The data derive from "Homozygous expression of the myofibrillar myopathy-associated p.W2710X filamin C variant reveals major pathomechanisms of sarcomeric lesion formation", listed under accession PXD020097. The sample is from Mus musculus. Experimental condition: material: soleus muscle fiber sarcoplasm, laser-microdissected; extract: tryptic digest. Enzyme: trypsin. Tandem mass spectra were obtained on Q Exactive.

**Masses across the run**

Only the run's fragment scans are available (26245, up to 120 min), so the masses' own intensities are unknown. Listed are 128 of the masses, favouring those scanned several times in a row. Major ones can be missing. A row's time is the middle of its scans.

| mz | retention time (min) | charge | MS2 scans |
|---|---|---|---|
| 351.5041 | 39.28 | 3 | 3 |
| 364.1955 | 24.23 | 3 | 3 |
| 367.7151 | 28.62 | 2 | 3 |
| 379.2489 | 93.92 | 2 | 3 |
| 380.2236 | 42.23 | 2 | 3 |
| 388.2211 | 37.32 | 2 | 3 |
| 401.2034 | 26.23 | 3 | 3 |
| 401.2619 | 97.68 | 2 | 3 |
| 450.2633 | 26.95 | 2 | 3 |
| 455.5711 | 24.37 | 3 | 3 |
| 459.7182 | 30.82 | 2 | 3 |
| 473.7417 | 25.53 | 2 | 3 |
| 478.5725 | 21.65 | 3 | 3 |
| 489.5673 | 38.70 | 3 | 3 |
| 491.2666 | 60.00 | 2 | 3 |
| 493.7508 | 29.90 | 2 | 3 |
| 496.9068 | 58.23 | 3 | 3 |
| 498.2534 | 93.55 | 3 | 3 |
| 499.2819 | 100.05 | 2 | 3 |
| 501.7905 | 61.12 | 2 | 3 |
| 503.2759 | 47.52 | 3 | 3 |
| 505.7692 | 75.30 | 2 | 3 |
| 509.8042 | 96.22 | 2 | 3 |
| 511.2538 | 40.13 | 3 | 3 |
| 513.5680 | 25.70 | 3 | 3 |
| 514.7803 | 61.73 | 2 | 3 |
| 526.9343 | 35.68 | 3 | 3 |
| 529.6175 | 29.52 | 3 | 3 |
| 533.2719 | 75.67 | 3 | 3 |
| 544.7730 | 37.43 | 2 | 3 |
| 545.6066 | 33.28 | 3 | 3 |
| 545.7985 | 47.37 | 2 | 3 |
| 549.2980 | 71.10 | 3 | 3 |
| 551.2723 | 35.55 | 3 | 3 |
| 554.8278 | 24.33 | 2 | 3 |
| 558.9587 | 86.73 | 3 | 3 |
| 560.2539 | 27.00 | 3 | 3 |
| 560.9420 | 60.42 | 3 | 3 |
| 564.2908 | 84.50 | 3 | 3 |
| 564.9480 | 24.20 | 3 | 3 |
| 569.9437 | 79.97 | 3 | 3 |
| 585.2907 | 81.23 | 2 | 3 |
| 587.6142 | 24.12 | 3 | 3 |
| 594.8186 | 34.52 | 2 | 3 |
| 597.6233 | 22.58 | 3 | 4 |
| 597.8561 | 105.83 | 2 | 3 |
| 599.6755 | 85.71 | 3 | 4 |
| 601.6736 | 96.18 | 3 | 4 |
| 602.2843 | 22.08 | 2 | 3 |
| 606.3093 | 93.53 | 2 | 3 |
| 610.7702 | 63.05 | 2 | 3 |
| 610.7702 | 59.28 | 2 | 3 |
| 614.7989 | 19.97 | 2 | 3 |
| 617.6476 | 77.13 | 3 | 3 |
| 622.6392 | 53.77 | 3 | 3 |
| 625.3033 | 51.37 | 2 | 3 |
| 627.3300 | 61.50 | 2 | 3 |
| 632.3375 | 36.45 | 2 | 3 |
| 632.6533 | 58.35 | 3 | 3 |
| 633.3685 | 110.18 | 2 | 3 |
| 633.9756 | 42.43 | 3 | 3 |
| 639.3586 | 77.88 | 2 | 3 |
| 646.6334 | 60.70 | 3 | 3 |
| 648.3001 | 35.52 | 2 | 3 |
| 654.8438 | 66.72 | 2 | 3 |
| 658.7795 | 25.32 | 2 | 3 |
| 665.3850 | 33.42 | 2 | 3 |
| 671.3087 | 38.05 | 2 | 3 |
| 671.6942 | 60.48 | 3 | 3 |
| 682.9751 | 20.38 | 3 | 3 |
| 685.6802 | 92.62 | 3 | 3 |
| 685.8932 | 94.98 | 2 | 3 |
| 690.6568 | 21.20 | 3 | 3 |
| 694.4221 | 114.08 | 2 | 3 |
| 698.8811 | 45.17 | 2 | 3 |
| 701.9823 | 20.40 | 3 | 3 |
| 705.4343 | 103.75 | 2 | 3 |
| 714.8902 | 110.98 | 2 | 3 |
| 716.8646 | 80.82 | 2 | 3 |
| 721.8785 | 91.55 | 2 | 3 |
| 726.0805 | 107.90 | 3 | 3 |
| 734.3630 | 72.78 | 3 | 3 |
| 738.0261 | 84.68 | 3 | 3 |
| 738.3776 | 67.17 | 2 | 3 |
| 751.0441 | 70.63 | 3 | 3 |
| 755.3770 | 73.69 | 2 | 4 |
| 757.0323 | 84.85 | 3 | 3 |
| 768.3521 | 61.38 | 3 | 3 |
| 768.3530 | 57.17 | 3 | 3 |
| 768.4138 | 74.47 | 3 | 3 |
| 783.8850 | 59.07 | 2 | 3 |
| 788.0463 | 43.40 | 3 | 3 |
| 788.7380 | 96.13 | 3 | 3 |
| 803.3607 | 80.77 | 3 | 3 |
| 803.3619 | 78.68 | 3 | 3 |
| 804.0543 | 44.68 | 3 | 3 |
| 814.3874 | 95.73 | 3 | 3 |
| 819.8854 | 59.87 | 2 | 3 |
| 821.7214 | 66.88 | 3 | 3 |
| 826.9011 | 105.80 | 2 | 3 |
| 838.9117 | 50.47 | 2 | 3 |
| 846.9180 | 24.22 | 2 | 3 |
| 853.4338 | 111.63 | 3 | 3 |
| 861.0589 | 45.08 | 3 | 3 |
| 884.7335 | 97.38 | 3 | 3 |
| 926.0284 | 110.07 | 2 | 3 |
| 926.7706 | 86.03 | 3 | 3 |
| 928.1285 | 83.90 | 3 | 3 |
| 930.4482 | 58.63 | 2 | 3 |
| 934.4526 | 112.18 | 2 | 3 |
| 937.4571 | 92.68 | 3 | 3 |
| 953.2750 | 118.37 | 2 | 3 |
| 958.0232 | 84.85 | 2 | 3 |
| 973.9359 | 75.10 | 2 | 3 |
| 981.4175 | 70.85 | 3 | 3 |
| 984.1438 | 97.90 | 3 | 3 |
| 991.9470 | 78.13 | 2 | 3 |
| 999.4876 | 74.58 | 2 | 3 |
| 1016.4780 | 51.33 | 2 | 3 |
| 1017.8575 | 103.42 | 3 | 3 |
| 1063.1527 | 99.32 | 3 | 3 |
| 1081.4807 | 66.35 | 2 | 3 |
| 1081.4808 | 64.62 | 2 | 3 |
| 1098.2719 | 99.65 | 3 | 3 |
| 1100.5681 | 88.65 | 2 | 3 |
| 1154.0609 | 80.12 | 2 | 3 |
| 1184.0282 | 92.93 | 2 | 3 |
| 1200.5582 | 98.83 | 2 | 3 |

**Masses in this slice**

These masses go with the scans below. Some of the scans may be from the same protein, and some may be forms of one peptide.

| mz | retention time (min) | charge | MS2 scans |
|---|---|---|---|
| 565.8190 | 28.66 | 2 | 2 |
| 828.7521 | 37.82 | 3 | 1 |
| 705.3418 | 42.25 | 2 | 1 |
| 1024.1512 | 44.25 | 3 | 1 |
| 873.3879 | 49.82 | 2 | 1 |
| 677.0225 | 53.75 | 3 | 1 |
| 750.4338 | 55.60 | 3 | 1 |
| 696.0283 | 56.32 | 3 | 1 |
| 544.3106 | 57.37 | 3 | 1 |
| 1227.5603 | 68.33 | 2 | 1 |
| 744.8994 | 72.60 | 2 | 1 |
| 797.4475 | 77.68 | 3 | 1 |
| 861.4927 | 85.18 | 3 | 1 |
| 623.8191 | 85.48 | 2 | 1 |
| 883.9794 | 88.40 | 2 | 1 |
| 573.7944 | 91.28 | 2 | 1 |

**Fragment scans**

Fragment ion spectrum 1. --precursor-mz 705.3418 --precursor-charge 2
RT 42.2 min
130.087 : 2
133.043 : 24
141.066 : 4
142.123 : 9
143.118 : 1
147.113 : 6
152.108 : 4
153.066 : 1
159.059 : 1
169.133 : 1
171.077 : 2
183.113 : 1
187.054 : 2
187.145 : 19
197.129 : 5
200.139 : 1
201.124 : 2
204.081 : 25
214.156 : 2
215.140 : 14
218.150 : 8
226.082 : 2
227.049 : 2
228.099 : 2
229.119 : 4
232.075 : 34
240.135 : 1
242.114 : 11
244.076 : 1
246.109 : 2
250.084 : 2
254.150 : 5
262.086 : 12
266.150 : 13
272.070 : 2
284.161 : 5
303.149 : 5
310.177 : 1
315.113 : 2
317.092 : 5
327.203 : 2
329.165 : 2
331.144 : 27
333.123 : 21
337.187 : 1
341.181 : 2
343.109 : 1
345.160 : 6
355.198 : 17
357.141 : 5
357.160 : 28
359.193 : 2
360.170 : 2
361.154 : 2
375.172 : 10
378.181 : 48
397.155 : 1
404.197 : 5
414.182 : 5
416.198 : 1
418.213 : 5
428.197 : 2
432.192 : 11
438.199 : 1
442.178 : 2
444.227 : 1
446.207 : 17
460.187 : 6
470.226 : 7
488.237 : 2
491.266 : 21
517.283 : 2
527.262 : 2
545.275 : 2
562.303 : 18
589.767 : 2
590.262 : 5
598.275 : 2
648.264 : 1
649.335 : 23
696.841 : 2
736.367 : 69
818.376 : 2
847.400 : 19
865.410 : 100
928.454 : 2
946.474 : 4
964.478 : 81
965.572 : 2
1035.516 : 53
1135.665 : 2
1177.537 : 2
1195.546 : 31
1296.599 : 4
Putative peptide: LTC(cam)AVESSALC(cam)AK (99%)
Fragment assignments: 865.410: y8, 964.478: y9, 736.367: y7, 1035.516: y10, 378.181: y3, 232.075: internal C(cam)A, 1195.546: y11, 357.160: b3-H2O, 331.144: internal C(cam)AV, 204.081: internal C(cam)A-CO, 133.043: immonium C(cam), 649.335: y6, 491.266: y4, 333.123: internal TC(cam)A, 187.145: a2, 847.400: y8-H2O, 562.303: y5, 446.207: b4, 215.140: b2, 262.086: internal TC(cam), 432.192: internal TC(cam)AV, 375.172: b3, 218.150: y2, 460.187: internal C(cam)AVE, 147.113: y1, 345.160: internal ALC(cam), 197.129: b2-H2O, 418.213: a4, 1296.599: y12, 946.474: y9-H2O, 229.119: internal VE, 1177.537: y11-H2O, 361.154: y3-NH3, 545.275: b5, 315.113: internal TC(cam)A-H2O, 228.099: internal SSA-H2O, 130.087: y1-NH3, 527.262: b5-H2O, 428.197: b4-H2O, 360.170: y7-NH3(2+), 246.109: internal SSA, 598.275: y11(2+), 517.283: a5, 359.193: internal SSAL, 201.124: y2-NH3, 589.767: y11-NH3(2+), 416.198: internal ALC(cam)A, 244.076: internal TC(cam)-H2O, 200.139: y2-H2O

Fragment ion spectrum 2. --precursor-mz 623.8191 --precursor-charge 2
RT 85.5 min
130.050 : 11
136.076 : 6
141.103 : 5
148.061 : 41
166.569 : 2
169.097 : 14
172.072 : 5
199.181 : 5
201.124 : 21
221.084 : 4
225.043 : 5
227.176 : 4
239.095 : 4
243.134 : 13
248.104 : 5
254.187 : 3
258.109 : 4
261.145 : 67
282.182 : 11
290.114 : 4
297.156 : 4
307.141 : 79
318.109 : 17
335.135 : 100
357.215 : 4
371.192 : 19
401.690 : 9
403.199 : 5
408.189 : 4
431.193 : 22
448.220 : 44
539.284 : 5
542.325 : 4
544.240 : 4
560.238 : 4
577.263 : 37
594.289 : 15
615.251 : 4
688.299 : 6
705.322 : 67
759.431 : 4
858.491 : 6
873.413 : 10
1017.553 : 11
Putative peptide: (cam)-NYLEQPAILE (85%)
Fragment assignments: 335.135: b2, 307.141: a2, 705.322: b5, 261.145: y2, 448.220: b3, 148.061: y1, 577.263: b4, 431.193: b3-NH3, 371.192: internal LEQ, 318.109: b2-NH3, 169.097: internal PA, 243.134: y2-H2O, 282.182: internal PAI, 130.050: y1-H2O, 873.413: b7, 136.076: immonium Y, 688.299: b5-NH3, 199.181: internal IL-CO, 172.072: b1, 141.103: internal PA-CO, 258.109: internal EQ, 227.176: internal IL, 560.238: b4-NH3, 297.156: internal QPA, 542.325: y5

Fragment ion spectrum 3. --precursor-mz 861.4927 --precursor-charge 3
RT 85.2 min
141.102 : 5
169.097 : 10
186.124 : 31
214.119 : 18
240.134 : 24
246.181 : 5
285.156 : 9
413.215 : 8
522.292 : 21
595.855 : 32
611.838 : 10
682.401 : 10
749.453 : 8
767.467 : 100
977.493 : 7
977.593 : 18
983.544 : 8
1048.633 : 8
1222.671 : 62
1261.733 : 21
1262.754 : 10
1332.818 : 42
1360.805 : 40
Putative peptide: (cam)-GVAGALRPLLQGAVPAASEPPVLDVK (35%)
Fragment assignments: 767.467: y7, 1222.671: y12, 1332.818: a14, 1360.805: b14, 595.855: b12(2+), 186.124: a2, 240.134: internal PAA, 1261.733: b13, 522.292: internal PPVLD, 214.119: b2, 611.838: y12(2+), 682.401: b7, 169.097: internal PA, 285.156: b3, 413.215: b5, 983.544: y9, 749.453: y7-H2O, 141.102: internal PA-CO, 246.181: y2

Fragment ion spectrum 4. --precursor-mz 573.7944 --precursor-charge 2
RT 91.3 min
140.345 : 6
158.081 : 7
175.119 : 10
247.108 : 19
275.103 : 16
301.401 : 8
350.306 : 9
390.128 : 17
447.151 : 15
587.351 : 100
Putative peptide: (pyro)-QYDGLGELLR (99%)
Fragment assignments: 587.351: y5, 247.108: a2, 390.128: b3, 275.103: b2, 447.151: b4, 175.119: y1

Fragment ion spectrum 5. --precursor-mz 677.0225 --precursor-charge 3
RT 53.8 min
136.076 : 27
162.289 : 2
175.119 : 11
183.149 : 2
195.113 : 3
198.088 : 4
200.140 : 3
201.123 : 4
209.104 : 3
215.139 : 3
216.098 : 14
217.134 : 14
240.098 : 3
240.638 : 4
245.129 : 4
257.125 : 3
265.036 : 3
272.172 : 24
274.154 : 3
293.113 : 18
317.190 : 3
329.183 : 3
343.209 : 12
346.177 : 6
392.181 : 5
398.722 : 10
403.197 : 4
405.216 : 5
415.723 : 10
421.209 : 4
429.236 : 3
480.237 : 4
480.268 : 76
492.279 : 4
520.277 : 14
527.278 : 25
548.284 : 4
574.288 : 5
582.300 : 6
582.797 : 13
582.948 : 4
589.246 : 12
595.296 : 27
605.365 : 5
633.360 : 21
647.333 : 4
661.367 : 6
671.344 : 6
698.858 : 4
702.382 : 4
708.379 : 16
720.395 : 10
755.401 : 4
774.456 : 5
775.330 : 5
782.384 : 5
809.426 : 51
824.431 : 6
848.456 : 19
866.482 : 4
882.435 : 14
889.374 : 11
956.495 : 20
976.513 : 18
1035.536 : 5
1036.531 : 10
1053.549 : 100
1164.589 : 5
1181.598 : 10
Putative peptide: KYEVLSQQPFTLDHAPR (99%)
Fragment assignments: 1053.549: y9, 480.268: y4, 809.426: y7, 595.296: y5, 136.076: immonium Y, 527.278: y9(2+), 272.172: y2, 633.360: b5, 956.495: y8, 848.456: b7, 976.513: b8, 293.113: internal YE, 708.379: y6, 216.098: internal SQ, 520.277: b4, 217.134: internal PF-CO, 582.797: y10-NH3(2+), 343.209: y3, 175.119: y1, 1181.598: y10, 720.395: b6, 415.723: b7-H2O(2+), 1036.531: y9-NH3, 346.177: y6-NH3(2+), 582.300: y10-H2O(2+), 671.344: p-NH3(3+), 605.365: a5, 405.216: y7(2+), 1164.589: y10-NH3, 392.181: internal YEV, 1035.536: y9-H2O, 574.288: internal PFTLD, 755.401: y13(2+), 702.382: b6-H2O, 240.638: y4(2+), 245.129: internal PF, 201.123: internal LS, 421.209: b3, 698.858: y12(2+), 403.197: b3-H2O, 492.279: a4, 198.088: internal SQ-H2O, 274.154: b2-H2O, 429.236: internal EVLS, 329.183: internal LSQ, 257.125: internal QQ, 215.139: internal TL, 209.104: internal HA

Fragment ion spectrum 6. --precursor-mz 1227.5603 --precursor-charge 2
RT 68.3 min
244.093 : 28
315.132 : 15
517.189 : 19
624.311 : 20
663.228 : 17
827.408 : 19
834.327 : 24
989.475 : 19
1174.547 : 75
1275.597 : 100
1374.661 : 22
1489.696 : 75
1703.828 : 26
Putative peptide: (cam)-GEASDYATLDVTGGAYTTYASQR (35%)
Fragment assignments: 1275.597: y12, 1489.696: y14, 1174.547: y11, 244.093: b2, 1703.828: y16, 834.327: b8-H2O, 1374.661: y13, 624.311: y5, 989.475: y8, 517.189: b5, 315.132: b3

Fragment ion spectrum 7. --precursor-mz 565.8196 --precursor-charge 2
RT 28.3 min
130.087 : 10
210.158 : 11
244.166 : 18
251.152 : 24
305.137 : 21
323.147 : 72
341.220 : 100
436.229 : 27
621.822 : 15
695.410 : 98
Putative peptide: GQHLPVSAPPK (90%)
Fragment assignments: 341.220: y3, 695.410: y7, 323.147: b3, 436.229: b4, 251.152: internal HL, 305.137: b3-H2O, 244.166: y2, 130.087: y1-NH3

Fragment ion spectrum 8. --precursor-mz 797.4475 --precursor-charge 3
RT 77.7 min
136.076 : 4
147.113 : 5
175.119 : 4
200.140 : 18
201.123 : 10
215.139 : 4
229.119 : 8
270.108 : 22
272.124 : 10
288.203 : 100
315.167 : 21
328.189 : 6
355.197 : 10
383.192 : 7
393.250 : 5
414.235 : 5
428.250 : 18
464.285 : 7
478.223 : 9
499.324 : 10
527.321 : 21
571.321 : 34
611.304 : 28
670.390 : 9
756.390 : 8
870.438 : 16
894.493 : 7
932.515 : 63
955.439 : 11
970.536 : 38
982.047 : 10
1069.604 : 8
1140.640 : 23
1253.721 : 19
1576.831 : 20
Putative peptide: AKDIVPGDIVEIAVGDKVPADIR (99%)
Fragment assignments: 288.203: y2, 932.515: y18(2+), 970.536: y9, 571.321: y5, 611.304: internal PGDIVE, 1140.640: y11, 270.108: internal PGD, 527.321: b5, 315.167: b3, 1253.721: y12, 200.140: b2, 428.250: b4, 982.047: y19(2+), 499.324: a5, 272.124: internal VGD, 201.123: internal DI-CO, 670.390: y6, 1069.604: y10, 229.119: internal DI, 383.192: internal PGDI, 328.189: internal DIV, 175.119: y1

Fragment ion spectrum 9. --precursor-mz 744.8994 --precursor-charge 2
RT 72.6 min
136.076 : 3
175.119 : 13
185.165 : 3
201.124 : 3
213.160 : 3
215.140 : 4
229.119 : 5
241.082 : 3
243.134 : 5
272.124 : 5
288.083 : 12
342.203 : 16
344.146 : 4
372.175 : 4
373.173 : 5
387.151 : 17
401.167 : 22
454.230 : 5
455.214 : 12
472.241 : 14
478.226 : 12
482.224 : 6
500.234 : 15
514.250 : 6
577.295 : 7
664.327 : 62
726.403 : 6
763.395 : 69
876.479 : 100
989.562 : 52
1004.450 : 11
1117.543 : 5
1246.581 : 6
Putative peptide: VGDDLILVSVSSER (99%)
Fragment assignments: 876.479: y8, 763.395: y7, 664.327: y6, 989.562: y9, 401.167: internal GDDL, 387.151: b4, 342.203: internal DLI, 500.234: b5, 472.241: a5, 175.119: y1, 478.226: y4, 288.083: internal GDD, 577.295: y5, 726.403: b7, 482.224: b5-H2O, 272.124: b3, 229.119: internal DL, 344.146: internal DDL, 185.165: internal LV-CO, 213.160: internal LV, 201.124: internal DL-CO

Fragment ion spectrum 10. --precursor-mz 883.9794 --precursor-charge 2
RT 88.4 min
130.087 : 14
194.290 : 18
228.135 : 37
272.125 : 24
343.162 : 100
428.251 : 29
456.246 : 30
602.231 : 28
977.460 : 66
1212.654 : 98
Putative peptide: AK(fo)DIVPGDIVEIAVGDK (35%)
Fragment assignments: 343.162: b3, 1212.654: y12, 228.135: b2, 456.246: b4, 428.251: a4, 272.125: internal K(fo)D, 130.087: y1-NH3

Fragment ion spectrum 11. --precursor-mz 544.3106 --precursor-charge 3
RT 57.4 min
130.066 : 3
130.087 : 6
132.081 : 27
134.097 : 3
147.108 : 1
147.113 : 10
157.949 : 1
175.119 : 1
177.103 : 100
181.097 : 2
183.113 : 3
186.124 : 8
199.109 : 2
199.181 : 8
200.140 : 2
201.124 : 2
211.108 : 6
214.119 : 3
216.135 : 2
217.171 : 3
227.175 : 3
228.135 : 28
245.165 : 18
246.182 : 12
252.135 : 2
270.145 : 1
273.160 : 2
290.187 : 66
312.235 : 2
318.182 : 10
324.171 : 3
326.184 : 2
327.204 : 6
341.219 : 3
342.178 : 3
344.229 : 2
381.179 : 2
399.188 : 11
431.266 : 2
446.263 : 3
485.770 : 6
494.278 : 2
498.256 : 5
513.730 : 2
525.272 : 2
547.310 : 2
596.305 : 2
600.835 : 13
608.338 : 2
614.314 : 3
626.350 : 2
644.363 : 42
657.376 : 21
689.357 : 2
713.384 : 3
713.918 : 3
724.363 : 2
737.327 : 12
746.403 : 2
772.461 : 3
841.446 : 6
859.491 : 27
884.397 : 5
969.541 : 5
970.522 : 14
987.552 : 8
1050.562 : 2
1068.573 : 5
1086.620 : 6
Putative peptide: (cam)-FILNVQSKPTAEVK (85%)
Fragment assignments: 177.103: a1, 290.187: a2, 644.363: y6, 228.135: internal LN, 859.491: y8, 657.376: y12(2+), 600.835: y11(2+), 246.182: y2, 399.188: internal PTAE, 318.182: b2, 147.113: y1, 186.124: internal NV-CO, 199.181: internal IL-CO, 485.770: b8-NH3(2+), 327.204: internal LNV, 130.087: y1-NH3, 1086.620: y10, 498.256: internal PTAEV, 227.175: internal IL, 446.263: y4, 342.178: internal NVQ, 713.918: y13(2+), 341.219: internal ILN, 214.119: internal NV, 772.461: y7, 626.350: y6-H2O, 547.310: y5, 200.140: internal LN-CO, 431.266: b3, 199.109: internal PT, 252.135: internal PTA-H2O, 216.135: internal SK, 181.097: internal PT-H2O, 270.145: internal PTA

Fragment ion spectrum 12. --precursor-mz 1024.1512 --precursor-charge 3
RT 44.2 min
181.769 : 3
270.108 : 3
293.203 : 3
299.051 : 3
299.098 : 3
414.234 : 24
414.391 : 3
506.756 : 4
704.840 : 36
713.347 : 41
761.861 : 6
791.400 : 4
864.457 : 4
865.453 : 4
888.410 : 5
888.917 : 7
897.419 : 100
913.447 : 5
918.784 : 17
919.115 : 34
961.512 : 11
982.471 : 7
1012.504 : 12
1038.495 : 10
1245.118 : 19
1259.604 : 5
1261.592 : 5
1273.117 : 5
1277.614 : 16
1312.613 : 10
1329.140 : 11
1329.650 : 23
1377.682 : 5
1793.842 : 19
Putative peptide: GDSGPP(ox)GPQGLQGIP(ox)GTGGPP(ox)GENGKP(ox)GEP(ox)GPK (30%)
Fragment assignments: 897.419: y19(2+), 713.347: y7, 704.840: y14(2+), 414.234: y4, 1329.650: y28(2+) 13C, 1793.842: y19, 1277.614: b14, 1012.504: y10, 1329.140: y28(2+), 982.471: y21(2+), 888.917: y19-H2O(2+) 13C, 761.861: y16(2+), 1259.604: b14-H2O, 888.410: y19-H2O(2+), 1377.682: y29(2+), 506.756: y10(2+), 299.098: b4-H2O

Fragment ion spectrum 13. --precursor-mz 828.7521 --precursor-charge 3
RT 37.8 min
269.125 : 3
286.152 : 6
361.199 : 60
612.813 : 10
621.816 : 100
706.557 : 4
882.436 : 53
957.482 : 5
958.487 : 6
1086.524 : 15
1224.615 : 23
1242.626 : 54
Putative peptide: no peptide assigned

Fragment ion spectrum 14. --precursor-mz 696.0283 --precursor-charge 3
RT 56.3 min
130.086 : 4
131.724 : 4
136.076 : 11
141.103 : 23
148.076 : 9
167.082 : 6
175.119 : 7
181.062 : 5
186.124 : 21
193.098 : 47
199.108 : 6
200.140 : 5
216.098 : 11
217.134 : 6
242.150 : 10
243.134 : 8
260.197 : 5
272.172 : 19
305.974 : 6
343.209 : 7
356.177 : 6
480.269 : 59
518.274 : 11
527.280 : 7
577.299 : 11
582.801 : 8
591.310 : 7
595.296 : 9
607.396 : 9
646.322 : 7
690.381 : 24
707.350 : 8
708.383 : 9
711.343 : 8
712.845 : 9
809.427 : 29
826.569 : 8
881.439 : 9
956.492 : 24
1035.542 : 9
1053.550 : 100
Compared with scan 5, this peptide measures about 57.02 Da heavier. The peaks in common include scan 5's y3, y4, y5, y6, y7, y8, y9 and y9(2+). Moved by the same mass: that scan's b4 to 577.299, b5 to 690.381.
Putative peptide: (cam)-KYEVLSQQPFTLDHAPR (85%); alternatively K(cam)YEVLSQQPFTLDHAPR (5%)
Localization is not certain.
Fragment assignments for the first candidate: 1053.550: y9, 480.269: y4, 809.427: y7, 690.381: b5, 956.492: y8, 186.124: b1, 272.172: y2, 216.098: internal SQ, 577.299: b4, 136.076: immonium Y, 518.274: y9-H2O(2+), 595.296: y5, 1035.542: y9-H2O, 708.383: y6, 711.343: internal PFTLDH, 343.209: y3, 175.119: y1, 591.310: y10(2+), 527.280: y9(2+)

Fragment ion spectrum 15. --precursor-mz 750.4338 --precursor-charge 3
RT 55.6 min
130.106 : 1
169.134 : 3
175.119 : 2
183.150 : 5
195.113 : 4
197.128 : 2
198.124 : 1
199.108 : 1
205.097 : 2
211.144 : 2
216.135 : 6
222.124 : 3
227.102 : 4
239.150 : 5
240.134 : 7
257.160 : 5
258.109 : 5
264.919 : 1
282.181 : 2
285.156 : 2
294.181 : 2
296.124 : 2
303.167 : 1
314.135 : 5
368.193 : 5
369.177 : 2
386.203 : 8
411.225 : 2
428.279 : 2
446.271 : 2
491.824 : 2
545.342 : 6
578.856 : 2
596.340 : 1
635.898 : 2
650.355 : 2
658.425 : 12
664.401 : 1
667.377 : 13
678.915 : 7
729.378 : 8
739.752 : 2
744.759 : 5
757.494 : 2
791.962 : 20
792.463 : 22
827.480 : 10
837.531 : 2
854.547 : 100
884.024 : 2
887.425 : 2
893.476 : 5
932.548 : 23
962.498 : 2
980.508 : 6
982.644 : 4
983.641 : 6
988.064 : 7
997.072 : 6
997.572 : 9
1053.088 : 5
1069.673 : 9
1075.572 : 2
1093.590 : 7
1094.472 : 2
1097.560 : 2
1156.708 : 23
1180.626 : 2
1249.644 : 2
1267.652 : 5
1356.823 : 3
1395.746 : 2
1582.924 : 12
Putative peptide: KQEPIAPESISSKPVIVTGLR (99%)
Fragment assignments: 854.547: y8, 932.548: y18(2+), 1156.708: y11, 792.463: y15(2+) 13C, 791.962: y15(2+), 667.377: b6, 1582.924: y15, 658.425: y6, 827.480: y16(2+), 997.572: y19(2+) 13C, 1069.673: y10, 386.203: b3, 240.134: b2-NH3, 1093.590: b10, 988.064: y19-H2O(2+), 678.915: y13(2+), 216.135: internal SK, 980.508: b9, 997.072: y19(2+), 545.342: y5, 183.150: internal PI-CO, 1267.652: b12, 314.135: internal PES, 368.193: b3-H2O, 257.160: b2, 744.759: p-NH3(3+), 258.109: internal QE, 893.476: b8, 239.150: b2-H2O, 982.644: y9, 227.102: internal EP, 169.134: internal PV-CO, 1356.823: y13, 1249.644: b12-H2O, 757.494: y7, 211.144: internal PI, 650.355: b6-NH3, 197.128: internal PV, 369.177: b3-NH3, 1075.572: b10-H2O, 578.856: y11(2+), 962.498: b9-H2O, 491.824: y9(2+), 446.271: y4, 282.181: internal PIA, 175.119: y1, 884.024: y17(2+), 296.124: internal PES-H2O, 1395.746: b13, 1180.626: b11, 285.156: internal SSK-H2O, 411.225: internal EPIA, 596.340: b5, 198.124: internal SK-H2O, 303.167: internal SSK, 199.108: internal EP-CO

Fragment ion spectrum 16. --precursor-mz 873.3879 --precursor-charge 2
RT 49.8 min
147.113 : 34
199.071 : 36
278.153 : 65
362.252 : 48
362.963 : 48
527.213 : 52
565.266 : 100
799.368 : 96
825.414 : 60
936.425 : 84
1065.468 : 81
Putative peptide: ESLSTYEHYASAEMK (90%)
Fragment assignments: 565.266: y5, 799.368: y7, 936.425: y8, 1065.468: y9, 278.153: y2, 199.071: b2-H2O, 147.113: y1

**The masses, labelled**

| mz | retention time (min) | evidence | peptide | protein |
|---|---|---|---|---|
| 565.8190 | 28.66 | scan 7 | GQHLPVSAPPK | Ttn |
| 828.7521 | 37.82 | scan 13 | unknown | - |
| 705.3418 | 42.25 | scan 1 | LTC(cam)AVESSALC(cam)AK | Ttn |
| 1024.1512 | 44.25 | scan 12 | GDSGPP(ox)GPQGLQGIP(ox)GTGGPP(ox)GENGKP(ox)GEP(ox)GPK (only a guess) | Col3a1, if the peptide is right |
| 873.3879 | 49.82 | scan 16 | ESLSTYEHYASAEMK | Ttn |
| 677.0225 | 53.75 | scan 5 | KYEVLSQQPFTLDHAPR | Ttn |
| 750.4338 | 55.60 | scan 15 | KQEPIAPESISSKPVIVTGLR | Ttn |
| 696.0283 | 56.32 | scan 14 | (cam)-KYEVLSQQPFTLDHAPR (site uncertain) | Ttn |
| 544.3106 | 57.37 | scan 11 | (cam)-FILNVQSKPTAEVK | Ttn |
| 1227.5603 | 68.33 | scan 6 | (cam)-GEASDYATLDVTGGAYTTYASQR (only a guess) | Ttn, if the peptide is right |
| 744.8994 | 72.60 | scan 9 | VGDDLILVSVSSER | Ryr1 (or a close relative) |
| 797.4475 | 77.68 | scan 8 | AKDIVPGDIVEIAVGDKVPADIR | Atp2a2 |
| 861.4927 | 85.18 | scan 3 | (cam)-GVAGALRPLLQGAVPAASEPPVLDVK (only a guess) | Uqcrfs1, if the peptide is right |
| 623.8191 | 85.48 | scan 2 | (cam)-NYLEQPAILE | a variant or close relative of Atp2a2 |
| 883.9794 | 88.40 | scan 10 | AK(fo)DIVPGDIVEIAVGDK (only a guess) | Atp2a2, if the peptide is right |
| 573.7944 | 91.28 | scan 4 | (pyro)-QYDGLGELLR | Ryr1 |

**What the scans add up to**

- Scans 1, 5, 7, 11, 14, 15 and 16: 6 peptides of Titin (Ttn, A2ASS6). These scans cover residues 34148-34164, 34182-34195, 34312-34326, 34498-34508, 34524-34536 and 34628-34648 of its 35213 residues. Scan 6 may belong here too.
- Scans 2 and 8: 2 peptides of Sarcoplasmic/endoplasmic reticulum calcium ATPase 2 (Atp2a2, O55143) or of its close relatives. Scan 10 may belong here too.
- Scans 4 and 9: 2 peptides of Ryanodine receptor 1 (Ryr1, E9PZQ0). These scans cover residues 166-179 and 2128-2137 of its 5035 residues. 1 of the peptides could also come from a close relative.